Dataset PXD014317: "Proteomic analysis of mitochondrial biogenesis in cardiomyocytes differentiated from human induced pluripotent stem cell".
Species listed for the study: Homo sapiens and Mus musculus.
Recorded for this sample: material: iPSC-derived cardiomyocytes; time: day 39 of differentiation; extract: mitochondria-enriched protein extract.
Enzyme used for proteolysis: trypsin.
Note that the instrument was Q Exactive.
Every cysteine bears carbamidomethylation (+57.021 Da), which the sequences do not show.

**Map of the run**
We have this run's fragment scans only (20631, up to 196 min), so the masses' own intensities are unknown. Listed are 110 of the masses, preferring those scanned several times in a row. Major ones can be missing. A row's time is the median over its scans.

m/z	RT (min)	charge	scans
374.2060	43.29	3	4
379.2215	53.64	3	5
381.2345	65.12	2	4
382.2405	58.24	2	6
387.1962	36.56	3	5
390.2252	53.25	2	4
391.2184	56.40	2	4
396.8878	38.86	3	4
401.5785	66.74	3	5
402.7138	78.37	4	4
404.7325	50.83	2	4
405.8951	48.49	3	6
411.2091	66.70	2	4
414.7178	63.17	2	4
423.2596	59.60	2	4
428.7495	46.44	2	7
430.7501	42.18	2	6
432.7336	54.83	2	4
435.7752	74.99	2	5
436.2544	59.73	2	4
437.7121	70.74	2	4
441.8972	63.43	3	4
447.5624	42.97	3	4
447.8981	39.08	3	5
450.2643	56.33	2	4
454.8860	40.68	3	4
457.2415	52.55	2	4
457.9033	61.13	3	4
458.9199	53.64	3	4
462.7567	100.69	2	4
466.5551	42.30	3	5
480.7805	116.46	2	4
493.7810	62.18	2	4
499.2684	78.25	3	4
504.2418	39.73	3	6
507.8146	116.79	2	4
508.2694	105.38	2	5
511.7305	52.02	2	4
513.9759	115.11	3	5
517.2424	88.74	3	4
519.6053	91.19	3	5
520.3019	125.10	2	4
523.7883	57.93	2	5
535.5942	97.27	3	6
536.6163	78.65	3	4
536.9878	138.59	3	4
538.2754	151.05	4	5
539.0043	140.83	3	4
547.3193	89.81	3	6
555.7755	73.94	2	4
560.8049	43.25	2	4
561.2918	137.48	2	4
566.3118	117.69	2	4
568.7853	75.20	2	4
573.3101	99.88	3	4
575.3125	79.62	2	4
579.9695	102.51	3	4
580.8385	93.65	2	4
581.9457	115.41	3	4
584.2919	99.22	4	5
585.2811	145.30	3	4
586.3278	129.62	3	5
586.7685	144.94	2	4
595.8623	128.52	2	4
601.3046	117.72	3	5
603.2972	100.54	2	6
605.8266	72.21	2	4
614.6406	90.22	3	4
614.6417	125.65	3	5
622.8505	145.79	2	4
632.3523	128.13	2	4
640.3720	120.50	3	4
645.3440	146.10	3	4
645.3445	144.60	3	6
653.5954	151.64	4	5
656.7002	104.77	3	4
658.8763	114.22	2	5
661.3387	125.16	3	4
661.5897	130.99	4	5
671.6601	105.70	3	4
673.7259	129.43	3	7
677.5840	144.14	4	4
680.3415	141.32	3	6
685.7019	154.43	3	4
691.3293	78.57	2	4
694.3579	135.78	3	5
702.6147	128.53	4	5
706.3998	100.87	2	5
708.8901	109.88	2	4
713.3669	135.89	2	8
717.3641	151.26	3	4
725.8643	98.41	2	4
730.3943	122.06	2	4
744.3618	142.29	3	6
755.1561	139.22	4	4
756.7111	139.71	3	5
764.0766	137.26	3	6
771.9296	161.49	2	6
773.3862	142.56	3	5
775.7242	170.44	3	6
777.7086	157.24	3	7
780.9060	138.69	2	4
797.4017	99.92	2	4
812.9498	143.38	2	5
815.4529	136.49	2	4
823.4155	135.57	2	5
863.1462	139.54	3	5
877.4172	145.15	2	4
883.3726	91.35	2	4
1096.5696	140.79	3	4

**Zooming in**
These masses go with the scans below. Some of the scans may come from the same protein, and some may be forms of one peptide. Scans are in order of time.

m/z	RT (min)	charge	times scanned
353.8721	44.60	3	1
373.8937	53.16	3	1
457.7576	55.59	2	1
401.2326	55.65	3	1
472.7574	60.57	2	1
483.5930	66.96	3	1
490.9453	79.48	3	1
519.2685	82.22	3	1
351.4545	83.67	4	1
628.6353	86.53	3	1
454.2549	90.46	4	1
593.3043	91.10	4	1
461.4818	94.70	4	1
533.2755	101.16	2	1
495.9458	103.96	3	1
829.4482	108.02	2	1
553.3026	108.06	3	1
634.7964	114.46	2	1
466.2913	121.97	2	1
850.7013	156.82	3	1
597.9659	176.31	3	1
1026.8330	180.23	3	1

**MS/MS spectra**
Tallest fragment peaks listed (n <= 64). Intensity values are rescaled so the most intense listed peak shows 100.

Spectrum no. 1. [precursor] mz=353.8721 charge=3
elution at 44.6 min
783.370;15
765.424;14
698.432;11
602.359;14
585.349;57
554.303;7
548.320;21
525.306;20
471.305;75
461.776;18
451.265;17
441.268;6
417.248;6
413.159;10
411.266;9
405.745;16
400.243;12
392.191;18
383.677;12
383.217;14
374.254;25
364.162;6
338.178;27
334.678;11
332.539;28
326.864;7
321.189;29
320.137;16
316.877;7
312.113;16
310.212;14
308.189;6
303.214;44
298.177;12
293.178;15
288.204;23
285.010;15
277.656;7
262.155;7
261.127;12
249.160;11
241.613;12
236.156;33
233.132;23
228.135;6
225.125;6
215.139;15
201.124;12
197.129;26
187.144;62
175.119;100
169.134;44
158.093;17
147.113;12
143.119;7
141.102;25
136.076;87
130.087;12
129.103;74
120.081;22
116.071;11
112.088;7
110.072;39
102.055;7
Best match: M[Oxidation]LTINPAKR
Reliability: 0.99
Protein: Calcium/calmodulin-dependent protein kinase type II subunit delta (CAMK2D, Q13557) (or a close relative)
Assignments: y1 (175.12), y4 (471.31), y5 (585.35), y2 (303.21), y4^2 (236.16), p-CH4SO^3 (332.54), b2-CH4SO (197.13), y3 (374.25), a2 (233.13), b5-CH4SO (525.31), y1-NH3 (158.09), y5^2 (293.18), b2 (261.13), y7^2 (400.24), b3-CH4SO (298.18), y6 (698.43), imm(R-NH3) (112.09)

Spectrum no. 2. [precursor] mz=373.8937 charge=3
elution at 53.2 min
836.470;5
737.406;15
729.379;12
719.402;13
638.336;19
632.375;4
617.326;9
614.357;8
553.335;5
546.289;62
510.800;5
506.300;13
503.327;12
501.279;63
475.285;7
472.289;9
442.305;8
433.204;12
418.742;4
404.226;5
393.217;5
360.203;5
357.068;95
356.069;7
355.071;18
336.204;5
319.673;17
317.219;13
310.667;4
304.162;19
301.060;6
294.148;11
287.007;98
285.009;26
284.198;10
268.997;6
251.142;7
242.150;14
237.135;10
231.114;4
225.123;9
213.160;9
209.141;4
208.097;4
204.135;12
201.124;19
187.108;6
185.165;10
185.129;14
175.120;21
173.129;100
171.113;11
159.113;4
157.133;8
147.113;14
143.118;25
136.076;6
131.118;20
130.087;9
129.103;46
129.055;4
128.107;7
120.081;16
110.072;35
Best match: VALVVHPGTAR
Reliability: 0.99
Protein: Syntaxin-4 (STX4, Q12846)
Assignments: y5 (501.28), imm(H) (110.07), a2 (143.12), y1 (175.12), y6 (638.34), y6^2 (319.67), y7 (737.41), y7-H2O (719.40), b2 (171.11), b3 (284.20), y9^2 (475.29), y5^2 (251.14), y8 (836.47), y7-H2O^2 (360.20), internal VVH (336.20), y10^2 (510.80), y4 (404.23), y8^2 (418.74), y6-H2O^2 (310.67)

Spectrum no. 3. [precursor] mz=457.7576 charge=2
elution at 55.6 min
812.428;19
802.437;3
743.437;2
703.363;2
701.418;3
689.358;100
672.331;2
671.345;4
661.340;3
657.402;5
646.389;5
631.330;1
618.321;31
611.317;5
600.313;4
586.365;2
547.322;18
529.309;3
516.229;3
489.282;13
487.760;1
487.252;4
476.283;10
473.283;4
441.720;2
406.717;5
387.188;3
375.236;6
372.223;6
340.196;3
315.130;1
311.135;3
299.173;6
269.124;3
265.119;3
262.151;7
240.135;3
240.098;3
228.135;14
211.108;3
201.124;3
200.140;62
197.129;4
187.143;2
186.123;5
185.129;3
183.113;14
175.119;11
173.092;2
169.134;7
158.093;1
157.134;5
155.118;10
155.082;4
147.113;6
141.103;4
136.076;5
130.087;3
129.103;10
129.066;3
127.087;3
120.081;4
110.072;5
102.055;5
Best match: GGGPVATLSR
Reliability: 0.90
Protein: Splicing regulator ARVCF (ARVCF, O00192)
Assignments: y5 (547.32), y1 (175.12), y4 (476.28), y2 (262.15), y7^2 (372.22), y3 (375.24), y6 (646.39), b4 (269.12), y5-H2O (529.31), y7 (743.44), y1-NH3 (158.09)

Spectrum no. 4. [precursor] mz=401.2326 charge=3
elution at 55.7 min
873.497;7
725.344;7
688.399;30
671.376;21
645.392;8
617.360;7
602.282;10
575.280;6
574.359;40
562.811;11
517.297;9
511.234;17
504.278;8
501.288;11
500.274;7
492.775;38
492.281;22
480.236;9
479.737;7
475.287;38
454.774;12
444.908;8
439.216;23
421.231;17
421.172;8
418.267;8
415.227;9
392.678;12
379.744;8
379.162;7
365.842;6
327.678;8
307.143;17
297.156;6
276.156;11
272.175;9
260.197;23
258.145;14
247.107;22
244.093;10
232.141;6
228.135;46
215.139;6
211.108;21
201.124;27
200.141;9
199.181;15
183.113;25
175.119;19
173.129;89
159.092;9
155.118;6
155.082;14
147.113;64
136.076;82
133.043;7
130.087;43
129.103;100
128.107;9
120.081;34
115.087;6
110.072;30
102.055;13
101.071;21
Best match: TVQDLKQEIK
Reliability: 0.99
Protein: Kinectin (KTN1, Q86UP2)
Assignments: y1-H2O (129.10), a2 (173.13), y1 (147.11), y1-NH3 (130.09), y8-NH3^2 (492.78), b2 (201.12), b2-H2O (183.11), y2 (260.20), y8-H2O^2 (492.28), imm(Q) (101.07), imm(E) (102.06), y8^2 (501.29), y4 (517.30), y5 (645.39), y6^2 (379.74), y7 (873.50), y4-NH3 (500.27)

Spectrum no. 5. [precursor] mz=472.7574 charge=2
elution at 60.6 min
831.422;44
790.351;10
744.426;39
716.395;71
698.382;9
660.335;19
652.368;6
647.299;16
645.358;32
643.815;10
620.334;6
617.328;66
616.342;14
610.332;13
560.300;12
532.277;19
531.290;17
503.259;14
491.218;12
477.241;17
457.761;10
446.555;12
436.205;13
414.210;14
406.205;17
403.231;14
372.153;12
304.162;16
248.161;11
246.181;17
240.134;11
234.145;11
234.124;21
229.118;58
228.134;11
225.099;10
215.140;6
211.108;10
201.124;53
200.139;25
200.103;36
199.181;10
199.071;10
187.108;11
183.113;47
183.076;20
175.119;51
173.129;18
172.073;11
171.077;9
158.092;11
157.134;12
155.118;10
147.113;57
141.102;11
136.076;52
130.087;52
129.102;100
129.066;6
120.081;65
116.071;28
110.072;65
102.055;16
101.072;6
Best match: LDVGNAEVK
Reliability: 0.99
Protein: B-cell receptor-associated protein 31 (BCAP31, P51572)
Assignments: y1-H2O (129.10), y7 (716.40), y6 (617.33), b2 (229.12), y1 (147.11), a2 (201.12), y1-NH3 (130.09), y8 (831.42), y2 (246.18), imm(E) (102.06), internal GNAE (372.15), y5 (560.30), b2-H2O (211.11), y7-H2O (698.38)

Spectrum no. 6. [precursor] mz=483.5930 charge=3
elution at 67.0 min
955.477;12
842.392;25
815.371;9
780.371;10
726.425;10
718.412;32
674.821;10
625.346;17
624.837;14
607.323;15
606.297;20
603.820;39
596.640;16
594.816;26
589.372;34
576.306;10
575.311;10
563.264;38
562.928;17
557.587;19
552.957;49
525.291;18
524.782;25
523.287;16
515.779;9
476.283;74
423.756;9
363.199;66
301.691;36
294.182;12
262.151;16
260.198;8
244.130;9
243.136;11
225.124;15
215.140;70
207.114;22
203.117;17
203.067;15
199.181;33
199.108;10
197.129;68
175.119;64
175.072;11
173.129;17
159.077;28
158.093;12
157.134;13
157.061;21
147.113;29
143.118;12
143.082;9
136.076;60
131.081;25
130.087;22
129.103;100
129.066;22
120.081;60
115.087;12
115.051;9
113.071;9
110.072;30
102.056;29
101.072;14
Best match: EIGTSDKEILTSR
Reliability: 0.99
Protein: Polyribonucleotide nucleotidyltransferase 1, mitochondrial (PNPT1, Q8TCS8)
Assignments: y4 (476.28), a2 (215.14), y3 (363.20), y1 (175.12), y11^2 (603.82), y5 (589.37), y6 (718.41), a1 (102.06), y11-H2O^2 (594.82), b8-H2O (842.39), y9^2 (524.78), y2 (262.15), b2-H2O (225.12), b9-H2O (955.48), y1-NH3 (158.09), b2 (243.14), y10^2 (575.31), y9-H2O^2 (515.78), y7^2 (423.76)

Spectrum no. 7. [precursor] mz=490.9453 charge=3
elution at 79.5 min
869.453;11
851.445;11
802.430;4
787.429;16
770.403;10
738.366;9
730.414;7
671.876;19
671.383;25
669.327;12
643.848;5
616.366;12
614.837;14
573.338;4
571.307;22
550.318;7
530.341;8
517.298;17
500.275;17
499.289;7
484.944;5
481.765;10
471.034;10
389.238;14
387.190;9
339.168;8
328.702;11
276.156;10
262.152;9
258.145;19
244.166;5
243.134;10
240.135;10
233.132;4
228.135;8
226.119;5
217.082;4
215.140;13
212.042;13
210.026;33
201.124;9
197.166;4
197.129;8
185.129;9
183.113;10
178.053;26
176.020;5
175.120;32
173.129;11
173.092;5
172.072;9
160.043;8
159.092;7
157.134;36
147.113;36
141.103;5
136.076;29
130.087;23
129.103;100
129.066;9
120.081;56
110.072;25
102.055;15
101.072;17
Best match: ALKEEIGNVQLEK
Reliability: 0.99
Protein: Kinectin (KTN1, Q86UP2)
Assignments: y1-H2O (129.10), y1 (147.11), a2 (157.13), y1-NH3 (130.09), b5 (571.31), y2-H2O (258.15), imm(Q) (101.07), y4-NH3 (500.28), y4 (517.30), y7 (787.43), imm(E) (102.06), y3 (389.24), y5 (616.37), y7-NH3 (770.40), y2 (276.16), b2 (185.13), internal KEE (387.19), y4-H2O (499.29), y6 (730.41), y11^2 (643.85), p-H2O^3 (484.94)

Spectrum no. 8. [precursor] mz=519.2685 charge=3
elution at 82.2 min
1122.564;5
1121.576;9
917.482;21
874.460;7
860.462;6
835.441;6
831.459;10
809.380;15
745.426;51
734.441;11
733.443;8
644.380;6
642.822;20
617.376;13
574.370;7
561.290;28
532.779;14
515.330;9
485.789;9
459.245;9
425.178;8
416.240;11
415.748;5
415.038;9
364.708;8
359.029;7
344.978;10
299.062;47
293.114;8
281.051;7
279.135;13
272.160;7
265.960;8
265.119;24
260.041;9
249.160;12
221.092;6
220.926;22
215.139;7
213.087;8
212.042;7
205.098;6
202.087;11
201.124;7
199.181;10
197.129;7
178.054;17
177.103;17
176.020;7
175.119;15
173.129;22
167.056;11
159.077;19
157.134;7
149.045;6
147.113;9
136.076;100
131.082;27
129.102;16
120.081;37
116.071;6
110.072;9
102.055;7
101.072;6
Best match: SAIYGFGDQSNLRK
Reliability: 0.99
Protein: Saccharopine dehydrogenase-like oxidoreductase (SCCPDH, Q8NBX0)
Assignments: imm(Y) (136.08), imm(F) (120.08), y10^2 (561.29), a2 (131.08), y8 (917.48), y11^2 (642.82), b2 (159.08), internal GF-CO (177.10), y1-H2O (129.10), y9^2 (532.78), y5 (617.38), y8^2 (459.25), y1 (147.11), y10 (1121.58), y6-NH3^2 (364.71), b3 (272.16), y7 (860.46), internal YG (221.09), internal GF (205.10), imm(Q) (101.07)

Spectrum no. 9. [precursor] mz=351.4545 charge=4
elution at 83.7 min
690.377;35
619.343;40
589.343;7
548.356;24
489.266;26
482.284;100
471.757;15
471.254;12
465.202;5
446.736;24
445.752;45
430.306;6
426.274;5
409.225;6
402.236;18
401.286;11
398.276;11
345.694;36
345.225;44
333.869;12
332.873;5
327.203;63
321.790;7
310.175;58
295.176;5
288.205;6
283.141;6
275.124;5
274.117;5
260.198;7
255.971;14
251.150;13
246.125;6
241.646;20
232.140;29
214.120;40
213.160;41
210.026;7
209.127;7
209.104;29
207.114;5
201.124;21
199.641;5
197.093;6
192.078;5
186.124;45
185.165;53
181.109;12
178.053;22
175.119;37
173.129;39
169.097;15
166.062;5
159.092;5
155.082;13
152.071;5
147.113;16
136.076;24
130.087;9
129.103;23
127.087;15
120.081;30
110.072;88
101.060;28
Best match: IVNVSSLAHHLGR
Reliability: 0.99
Protein: Retinol dehydrogenase 11 (RDH11, Q8TC12)
Assignments: y4 (482.28), imm(H) (110.07), b3 (327.20), y5^2 (310.18), a2 (185.17), internal VN-CO (186.12), y8^2 (445.75), y3 (345.23), b2 (213.16), y5 (619.34), internal VN (214.12), internal SL-CO (173.13), y1 (175.12), y6^2 (345.69), y6 (690.38), internal AH (209.10), y2 (232.14), y9^2 (489.27), internal SL (201.12), y4^2 (241.65), y7^2 (402.24), internal HL (251.15), internal AH-CO (181.11), a4 (398.28), internal HH (275.12), b4 (426.27)

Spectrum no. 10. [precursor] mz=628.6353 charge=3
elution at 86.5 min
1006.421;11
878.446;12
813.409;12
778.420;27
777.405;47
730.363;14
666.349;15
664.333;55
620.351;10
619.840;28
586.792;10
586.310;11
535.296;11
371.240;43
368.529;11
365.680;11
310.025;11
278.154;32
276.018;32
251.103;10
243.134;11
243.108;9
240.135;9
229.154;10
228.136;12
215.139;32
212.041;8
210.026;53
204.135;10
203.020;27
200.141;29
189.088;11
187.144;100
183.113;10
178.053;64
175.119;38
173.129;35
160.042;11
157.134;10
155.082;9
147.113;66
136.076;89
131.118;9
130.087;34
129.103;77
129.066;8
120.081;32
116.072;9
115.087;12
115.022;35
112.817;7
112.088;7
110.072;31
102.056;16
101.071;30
Best match: TIRPM[Oxidation]DM[Oxidation]ETIEASVMK
Reliability: 0.99
Protein: Pyruvate dehydrogenase E1 component subunit beta, mitochondrial (PDHB, P11177)
Assignments: a2 (187.14), y1-H2O (129.10), y1 (147.11), y6 (664.33), y7 (777.41), b3 (371.24), y1-NH3 (130.09), b2 (215.14), y2 (278.15), imm(E) (102.06), b6 (730.36), b8 (1006.42), y5 (535.30), b6^2 (365.68), imm(R-NH3) (112.09)

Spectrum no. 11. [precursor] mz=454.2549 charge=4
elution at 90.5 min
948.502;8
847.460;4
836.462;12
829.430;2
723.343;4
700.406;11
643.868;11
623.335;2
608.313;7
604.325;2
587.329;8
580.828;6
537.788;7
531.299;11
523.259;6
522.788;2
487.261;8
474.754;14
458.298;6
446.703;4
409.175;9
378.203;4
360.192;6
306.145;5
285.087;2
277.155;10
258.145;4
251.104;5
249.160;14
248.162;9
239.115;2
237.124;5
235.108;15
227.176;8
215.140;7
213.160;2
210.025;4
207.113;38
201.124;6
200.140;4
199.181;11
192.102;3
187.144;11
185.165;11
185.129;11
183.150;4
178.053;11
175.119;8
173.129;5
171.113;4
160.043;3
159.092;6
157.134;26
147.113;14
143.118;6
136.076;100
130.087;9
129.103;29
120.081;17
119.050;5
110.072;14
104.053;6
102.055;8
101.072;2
Best match: YLYTLVITDKEKAEK
Reliability: 0.98
Protein: Large ribosomal subunit protein eL38 (RPL38, P63173)
Assignments: imm(Y) (136.08), y1-H2O (129.10), y1 (147.11), y8^2 (474.75), a2 (249.16), y9^2 (531.30), b2 (277.16), y1-NH3 (130.09), imm(E) (102.06), y8 (948.50), y10^2 (580.83), b4-H2O (523.26), internal LYT-H2O (360.19), internal LYT (378.20), y2-H2O (258.15), y7 (847.46), y5 (604.33), y7-H2O (829.43), y9-NH3^2 (522.79)

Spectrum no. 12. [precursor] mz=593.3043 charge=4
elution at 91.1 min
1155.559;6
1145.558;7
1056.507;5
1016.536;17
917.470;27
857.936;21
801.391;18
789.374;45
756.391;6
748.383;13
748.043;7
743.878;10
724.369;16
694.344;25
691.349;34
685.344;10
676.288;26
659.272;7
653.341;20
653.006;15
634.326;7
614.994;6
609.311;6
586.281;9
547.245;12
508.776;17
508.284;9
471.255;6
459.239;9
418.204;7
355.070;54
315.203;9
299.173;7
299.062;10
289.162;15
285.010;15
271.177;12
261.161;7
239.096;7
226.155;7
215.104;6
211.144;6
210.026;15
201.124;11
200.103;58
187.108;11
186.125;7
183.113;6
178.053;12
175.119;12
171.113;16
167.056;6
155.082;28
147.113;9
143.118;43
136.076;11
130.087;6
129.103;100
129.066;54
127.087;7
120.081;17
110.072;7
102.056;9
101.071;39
Best match: GAAVDGGKLDVGNAEVKLEEENR
Reliability: 0.99
Protein: B-cell receptor-associated protein 31 (BCAP31, P51572)
Assignments: b3 (200.10), b2 (129.07), y6 (789.37), internal AV-CO (143.12), a2 (101.07), y19^3 (691.35), y7 (917.47), y5 (676.29), y12^2 (694.34), y15^2 (857.94), y18^3 M+1 (653.34), y14^2 (801.39), y8 (1016.54), y8^2 (508.78), y20^3 (724.37), internal AV (171.11), y2 (289.16), y18^3 (653.01), y21^3 M+1 (748.38), y1 (175.12), a4 (271.18), y4 (547.25), internal VD-CO (187.11), y12-H2O^2 (685.34), y13^2 (743.88), imm(E) (102.06), y7^2 (459.24), internal GK (186.13), y3 (418.20), b4 (299.17), y21^3 (748.04), internal VD (215.10), y16^3 (614.99)

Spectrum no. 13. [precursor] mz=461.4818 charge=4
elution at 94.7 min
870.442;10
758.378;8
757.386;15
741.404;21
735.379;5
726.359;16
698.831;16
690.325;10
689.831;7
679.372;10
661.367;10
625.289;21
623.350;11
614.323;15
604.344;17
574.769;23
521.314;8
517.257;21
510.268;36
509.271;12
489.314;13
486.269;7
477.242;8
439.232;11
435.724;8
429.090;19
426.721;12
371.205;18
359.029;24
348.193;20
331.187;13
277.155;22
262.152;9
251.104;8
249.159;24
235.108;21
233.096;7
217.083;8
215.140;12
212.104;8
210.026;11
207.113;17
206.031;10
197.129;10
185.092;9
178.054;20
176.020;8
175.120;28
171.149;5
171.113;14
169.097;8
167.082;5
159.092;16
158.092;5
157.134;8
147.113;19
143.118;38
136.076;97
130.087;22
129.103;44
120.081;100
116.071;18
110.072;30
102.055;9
Best match: LYAVFTDYEHDKVSR
Reliability: 0.99
Protein: Polyribonucleotide nucleotidyltransferase 1, mitochondrial (PNPT1, Q8TCS8)
Assignments: imm(F) (120.08), imm(Y) (136.08), internal AV-CO (143.12), imm(H) (110.07), y1 (175.12), a2 (249.16), y9^2 (574.77), b2 (277.16), y10^2 (625.29), internal YA (235.11), y8^2 (517.26), y6 (741.40), b3 (348.19), y6^2 (371.21), y5 (604.34), internal YA-CO (207.11), y11^2 (698.83), internal AV (171.11), y4 (489.31), y7-H2O^2 (426.72), y11-NH3^2 (690.33), y7 (870.44), imm(E) (102.06), y2 (262.15), y7^2 (435.72), internal TD (217.08), y11-H2O^2 (689.83), y1-NH3 (158.09)

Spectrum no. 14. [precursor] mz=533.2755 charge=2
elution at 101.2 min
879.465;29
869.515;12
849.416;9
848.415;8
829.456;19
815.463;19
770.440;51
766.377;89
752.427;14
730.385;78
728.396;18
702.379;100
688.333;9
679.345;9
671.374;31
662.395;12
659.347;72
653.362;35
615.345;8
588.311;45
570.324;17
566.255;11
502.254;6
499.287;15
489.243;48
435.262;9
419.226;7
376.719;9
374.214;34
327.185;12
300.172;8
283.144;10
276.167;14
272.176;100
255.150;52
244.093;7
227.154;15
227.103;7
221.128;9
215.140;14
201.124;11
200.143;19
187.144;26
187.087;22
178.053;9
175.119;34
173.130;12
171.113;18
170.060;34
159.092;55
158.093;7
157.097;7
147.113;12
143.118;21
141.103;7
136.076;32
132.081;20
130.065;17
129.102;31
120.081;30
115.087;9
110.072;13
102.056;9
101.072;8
Best match: WISIM[Oxidation]TE[Methyl]R
Reliability: 0.75
Protein: Annexin A2 (ANXA2, P07355) (or a close relative), if the peptide is right
Assignments: a2 (272.18), y6-CH4SO (702.38), y6 (766.38), imm(W) (159.09), y1 (175.12), y7 (879.47), y7-CH4SO (815.46), y5 (679.35), b2 (300.17), y5-CH4SO (615.35), y3 (419.23), y1-NH3 (158.09)

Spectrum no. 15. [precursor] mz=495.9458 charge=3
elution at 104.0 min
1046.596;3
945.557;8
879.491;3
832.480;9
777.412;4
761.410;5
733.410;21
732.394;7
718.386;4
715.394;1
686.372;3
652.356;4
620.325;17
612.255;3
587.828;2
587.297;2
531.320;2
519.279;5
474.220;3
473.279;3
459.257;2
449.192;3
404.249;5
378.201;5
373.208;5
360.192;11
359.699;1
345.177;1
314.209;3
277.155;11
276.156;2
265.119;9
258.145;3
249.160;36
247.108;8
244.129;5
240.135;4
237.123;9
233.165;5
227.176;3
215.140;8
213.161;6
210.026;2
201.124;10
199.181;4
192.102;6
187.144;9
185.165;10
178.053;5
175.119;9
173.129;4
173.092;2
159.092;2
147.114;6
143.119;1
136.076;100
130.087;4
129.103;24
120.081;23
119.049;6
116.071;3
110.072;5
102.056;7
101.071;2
Compared with scan 11, the neutral mass is about 328.17 Da lighter. The peaks in common include scan 11's b2 and y1. Moved by the same mass: that scan's y5 to 276.16 (y2 here), y7 to 519.28 (y4 here), y8 to 620.33 (y5 here).
Best match: YLYTLVITDKEK
Reliability: 0.99
Protein: Large ribosomal subunit protein eL38 (RPL38, P63173)
Assignments: imm(Y) (136.08), a2 (249.16), y1-H2O (129.10), y6 (733.41), y5 (620.33), internal LYT-H2O (360.19), b2 (277.16), internal LV-CO (185.17), y7 (832.48), internal YT-CO (237.12), internal YT (265.12), internal TL-CO (187.14), internal YT-H2O (247.11), y8 (945.56), internal TL (215.14), imm(E) (102.06), y1 (147.11), internal LV (213.16), internal LYT (378.20), y3 (404.25), internal DK (244.13), y4 (519.28), y1-NH3 (130.09), y9 (1046.60), internal TDKE (474.22), internal TLV (314.21), y2-H2O (258.15), y8^2 (473.28), y2 (276.16), y6-H2O (715.39), internal TDK (345.18)

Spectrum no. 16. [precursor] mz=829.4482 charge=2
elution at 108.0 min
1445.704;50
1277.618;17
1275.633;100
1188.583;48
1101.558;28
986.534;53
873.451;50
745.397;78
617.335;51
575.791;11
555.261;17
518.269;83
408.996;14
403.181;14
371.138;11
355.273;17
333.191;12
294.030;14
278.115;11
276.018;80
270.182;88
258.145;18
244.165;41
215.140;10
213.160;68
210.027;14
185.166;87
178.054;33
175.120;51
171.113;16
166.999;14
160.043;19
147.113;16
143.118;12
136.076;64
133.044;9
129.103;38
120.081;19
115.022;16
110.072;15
Best match: VIGLSSDLQQVGGASAR
Reliability: 0.99
Protein: Eukaryotic translation initiation factor 3 subunit F (EIF3F, O00303)
Assignments: y13 (1275.63), b3 (270.18), a2 (185.17), y6 (518.27), y8 (745.40), b2 (213.16), y10 (986.53), y1 (175.12), y7 (617.34), y9 (873.45), y12 (1188.58), y11 (1101.56), internal GLS (258.15), internal IG (171.11), internal LSSD (403.18), internal IG-CO (143.12), y3 (333.19)

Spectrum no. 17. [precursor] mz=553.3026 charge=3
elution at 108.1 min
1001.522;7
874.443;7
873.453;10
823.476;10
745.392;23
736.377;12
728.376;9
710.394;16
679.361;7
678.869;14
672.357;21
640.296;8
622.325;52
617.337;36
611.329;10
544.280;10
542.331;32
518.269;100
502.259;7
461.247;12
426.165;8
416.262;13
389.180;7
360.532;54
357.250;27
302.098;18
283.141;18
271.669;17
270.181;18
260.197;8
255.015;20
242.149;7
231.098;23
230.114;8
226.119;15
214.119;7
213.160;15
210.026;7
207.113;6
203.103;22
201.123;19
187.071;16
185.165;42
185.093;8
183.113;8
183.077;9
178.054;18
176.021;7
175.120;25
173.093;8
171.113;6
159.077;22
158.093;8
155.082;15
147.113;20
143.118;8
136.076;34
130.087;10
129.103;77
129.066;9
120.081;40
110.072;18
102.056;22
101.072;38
The same neutral mass as scan 16, in a different charge state and at about the same time. Shared peaks include scan 16's b2, b3, y1, y6, y7, y8 and y9.
Best match: VIGLSSDLQQVGGASAR
Reliability: 0.99
Protein: Eukaryotic translation initiation factor 3 subunit F (EIF3F, O00303)
Assignments: y6 (518.27), a2 (185.17), imm(Q) (101.07), y7 (617.34), y1 (175.12), y8 (745.39), b7 (672.36), b3 (270.18), b2 (213.16), y5 (461.25), y9 (873.45), y8-NH3 (728.38), y1-NH3 (158.09), internal ASA (230.11), internal VGG (214.12)

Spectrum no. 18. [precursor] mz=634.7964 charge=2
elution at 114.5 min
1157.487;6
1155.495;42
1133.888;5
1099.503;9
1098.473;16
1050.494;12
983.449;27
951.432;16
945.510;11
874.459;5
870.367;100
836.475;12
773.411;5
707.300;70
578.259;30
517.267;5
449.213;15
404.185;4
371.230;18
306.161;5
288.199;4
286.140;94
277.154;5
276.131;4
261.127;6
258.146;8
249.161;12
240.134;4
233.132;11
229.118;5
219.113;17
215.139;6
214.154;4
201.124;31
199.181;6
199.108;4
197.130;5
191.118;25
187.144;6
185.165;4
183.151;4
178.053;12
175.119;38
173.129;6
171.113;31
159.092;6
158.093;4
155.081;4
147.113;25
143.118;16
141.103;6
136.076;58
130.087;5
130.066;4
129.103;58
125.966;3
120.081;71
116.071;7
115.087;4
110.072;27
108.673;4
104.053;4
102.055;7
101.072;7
Best match: LGDLYEEE[Methyl]MR
Reliability: 0.85
Protein: Vimentin (VIM, P08670)
Assignments: y6 (870.37), b3 (286.14), y5 (707.30), imm(Y) (136.08), y9 (1155.50), y1 (175.12), b2 (171.11), internal DL-CO (201.12), y4 (578.26), y7 (983.45), a2 (143.12), y8 (1098.47), y3 (449.21), internal LY-CO (249.16), a3 (258.15), imm(E) (102.06), y2 (306.16), internal DL (229.12), internal LY (277.15), y1-NH3 (158.09), imm(M) (104.05)

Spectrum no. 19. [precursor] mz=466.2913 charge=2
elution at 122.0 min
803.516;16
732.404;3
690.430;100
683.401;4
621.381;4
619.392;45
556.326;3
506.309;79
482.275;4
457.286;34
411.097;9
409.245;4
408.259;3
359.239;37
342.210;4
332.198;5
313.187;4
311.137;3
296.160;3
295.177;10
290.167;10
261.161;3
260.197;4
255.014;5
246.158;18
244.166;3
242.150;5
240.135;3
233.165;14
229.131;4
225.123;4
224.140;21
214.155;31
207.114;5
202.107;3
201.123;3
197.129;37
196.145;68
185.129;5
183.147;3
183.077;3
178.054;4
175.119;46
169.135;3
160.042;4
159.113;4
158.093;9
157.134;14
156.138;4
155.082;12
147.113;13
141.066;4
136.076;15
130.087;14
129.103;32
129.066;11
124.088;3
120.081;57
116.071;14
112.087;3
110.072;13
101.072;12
Best match: QLALFLAR
Reliability: 0.99
Protein: Phosphatidylserine lipase ABHD16A (ABHD16A, O95870) (or a close relative)
Assignments: y6 (690.43), y4 (506.31), imm(F) (120.08), y1 (175.12), y5 (619.39), y3 (359.24), p-H2O^2 (457.29), a2 (214.16), b2-H2O (224.14), y2 (246.16), y7 (803.52), internal LF-CO (233.17), internal LA-CO (157.13), a1 (101.07), b3-H2O (295.18), y1-NH3 (158.09), internal ALF (332.20), b2 (242.15), internal LA (185.13), y3-NH3 (342.21), y2-NH3 (229.13), b3 (313.19), b2-NH3 (225.12), b4-NH3 (409.25), b4-H2O (408.26), internal LF (261.16), b3-NH3 (296.16), imm(R-NH3) (112.09)

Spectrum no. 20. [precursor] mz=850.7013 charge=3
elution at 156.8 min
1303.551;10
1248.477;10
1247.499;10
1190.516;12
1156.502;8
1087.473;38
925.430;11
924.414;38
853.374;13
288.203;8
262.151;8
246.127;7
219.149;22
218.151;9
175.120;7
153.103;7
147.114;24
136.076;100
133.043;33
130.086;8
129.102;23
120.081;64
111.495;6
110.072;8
Best match: FTARDDFAYCLNCFCDLYAK
Reliability: 0.90
Protein: Four and a half LIM domains protein 2 (FHL2, Q14192)
Assignments: imm(Y) (136.08), imm(F) (120.08), b8 (924.41), b9 (1087.47), imm(C(cam)) (133.04), y1 (147.11), y1-H2O (129.10), b7 (853.37), y9 (1190.52), b10 (1247.50), y10 (1303.55), y2 (218.15), y1-NH3 (130.09)

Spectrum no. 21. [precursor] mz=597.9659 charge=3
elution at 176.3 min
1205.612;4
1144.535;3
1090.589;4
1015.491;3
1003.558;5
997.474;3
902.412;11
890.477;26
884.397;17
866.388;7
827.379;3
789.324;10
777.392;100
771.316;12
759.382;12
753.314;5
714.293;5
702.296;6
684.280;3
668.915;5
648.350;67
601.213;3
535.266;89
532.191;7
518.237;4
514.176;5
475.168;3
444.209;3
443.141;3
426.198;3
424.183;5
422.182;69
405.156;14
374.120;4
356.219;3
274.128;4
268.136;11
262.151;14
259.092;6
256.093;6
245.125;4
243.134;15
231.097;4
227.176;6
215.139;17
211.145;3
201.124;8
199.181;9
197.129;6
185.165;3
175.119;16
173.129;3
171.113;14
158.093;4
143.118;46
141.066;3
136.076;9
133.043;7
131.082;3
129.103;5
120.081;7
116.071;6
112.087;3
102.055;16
Best match: GLGTDE[Methyl]DSLIEIICSR
Reliability: 0.85
Protein: Annexin A2 (ANXA2, P07355) (or a close relative)
Assignments: y6 (777.39), y4 (535.27), y3 (422.18), y5 (648.35), a2 (143.12), y7 (890.48), internal IE-CO (215.14), b9-H2O (884.40), imm(E) (102.06), y1 (175.12), internal IE (243.13), b2 (171.11), y3-NH3 (405.16), y2 (262.15), b8-H2O (771.32), y6-H2O (759.38), b9 (902.41), y4^2 (268.14), b8 (789.32), internal LI-CO (199.18), internal SL (201.12), imm(C(cam)) (133.04), internal LI (227.18), b7 (702.30), internal DE[Methyl] (259.09), y8 (1003.56), y2-NH3 (245.13), internal DE[Methyl]-CO (231.10), y4-NH3 (518.24), y1-NH3 (158.09), y10 (1205.61), y9 (1090.59), internal DE[Methyl]D (374.12), b7-H2O (684.28), internal LIE (356.22), b10 (1015.49), internal TDE[Methyl]D (475.17), imm(R-NH3) (112.09), b5 (444.21), b5-H2O (426.20), b11 (1144.54), internal SL-CO (173.13)

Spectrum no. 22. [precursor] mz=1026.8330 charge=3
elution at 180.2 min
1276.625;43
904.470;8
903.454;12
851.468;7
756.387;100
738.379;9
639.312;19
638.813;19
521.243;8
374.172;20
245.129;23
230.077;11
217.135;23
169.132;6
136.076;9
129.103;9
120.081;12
Best match: DNNPVVVLENELM[Oxidation]YGVPFEFPPEAQSK
Reliability: 0.90
Protein: Pyruvate dehydrogenase E1 component subunit beta, mitochondrial (PDHB, P11177)
Assignments: y7 (756.39), y11 (1276.63), internal PF (245.13), internal PF-CO (217.14), internal PFE (374.17), b6 (639.31), y11^2 (638.81), y8 (903.45), imm(F) (120.08), b2 (230.08), y1-H2O (129.10), imm(Y) (136.08), b7 (738.38), internal PFEF (521.24), b8 (851.47)

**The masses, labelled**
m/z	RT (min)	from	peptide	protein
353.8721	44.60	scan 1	M[Oxidation]LTINPAKR	CAMK2D (or a close relative)
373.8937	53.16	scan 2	VALVVHPGTAR	STX4
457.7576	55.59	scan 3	GGGPVATLSR	ARVCF
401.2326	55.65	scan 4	TVQDLKQEIK	KTN1
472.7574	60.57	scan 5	LDVGNAEVK	BCAP31
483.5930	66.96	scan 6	EIGTSDKEILTSR	PNPT1
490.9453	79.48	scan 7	ALKEEIGNVQLEK	KTN1
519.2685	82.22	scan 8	SAIYGFGDQSNLRK	SCCPDH
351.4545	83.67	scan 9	IVNVSSLAHHLGR	RDH11
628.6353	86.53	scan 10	TIRPM[Oxidation]DM[Oxidation]ETIEASVMK	PDHB
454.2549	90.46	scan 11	YLYTLVITDKEKAEK	RPL38
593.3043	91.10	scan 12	GAAVDGGKLDVGNAEVKLEEENR	BCAP31
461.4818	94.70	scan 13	LYAVFTDYEHDKVSR	PNPT1
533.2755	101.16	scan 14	WISIM[Oxidation]TE[Methyl]R (uncertain)	ANXA2 (or a close relative), if the peptide is right
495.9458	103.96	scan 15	YLYTLVITDKEK	RPL38
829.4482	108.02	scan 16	VIGLSSDLQQVGGASAR	EIF3F
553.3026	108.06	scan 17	VIGLSSDLQQVGGASAR	EIF3F
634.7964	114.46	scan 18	LGDLYEEE[Methyl]MR	VIM
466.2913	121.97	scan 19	QLALFLAR	ABHD16A (or a close relative)
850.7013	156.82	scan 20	FTARDDFAYCLNCFCDLYAK	FHL2
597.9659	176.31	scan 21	GLGTDE[Methyl]DSLIEIICSR	ANXA2 (or a close relative)
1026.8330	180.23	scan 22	DNNPVVVLENELM[Oxidation]YGVPFEFPPEAQSK	PDHB

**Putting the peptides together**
- Scans 4 and 7: 2 peptides of Kinectin (KTN1, Q86UP2). These scans cover residues 830-852 of its 1357 residues.
- Scans 5 and 12: 2 peptides of B-cell receptor-associated protein 31 (BCAP31, P51572). These scans cover residues 160-182 of its 246 residues.
- Scans 6 and 13: 2 peptides of Polyribonucleotide nucleotidyltransferase 1, mitochondrial (PNPT1, Q8TCS8). These scans cover residues 120-132 and 295-309 of its 783 residues.
- Scans 10 and 22: 2 peptides of Pyruvate dehydrogenase E1 component subunit beta, mitochondrial (PDHB, P11177). These scans cover residues 193-219 and 270-285 of its 359 residues.
- Scans 11 and 15: 2 peptides of Large ribosomal subunit protein eL38 (RPL38, P63173). These scans cover residues 41-55 of its 70 residues.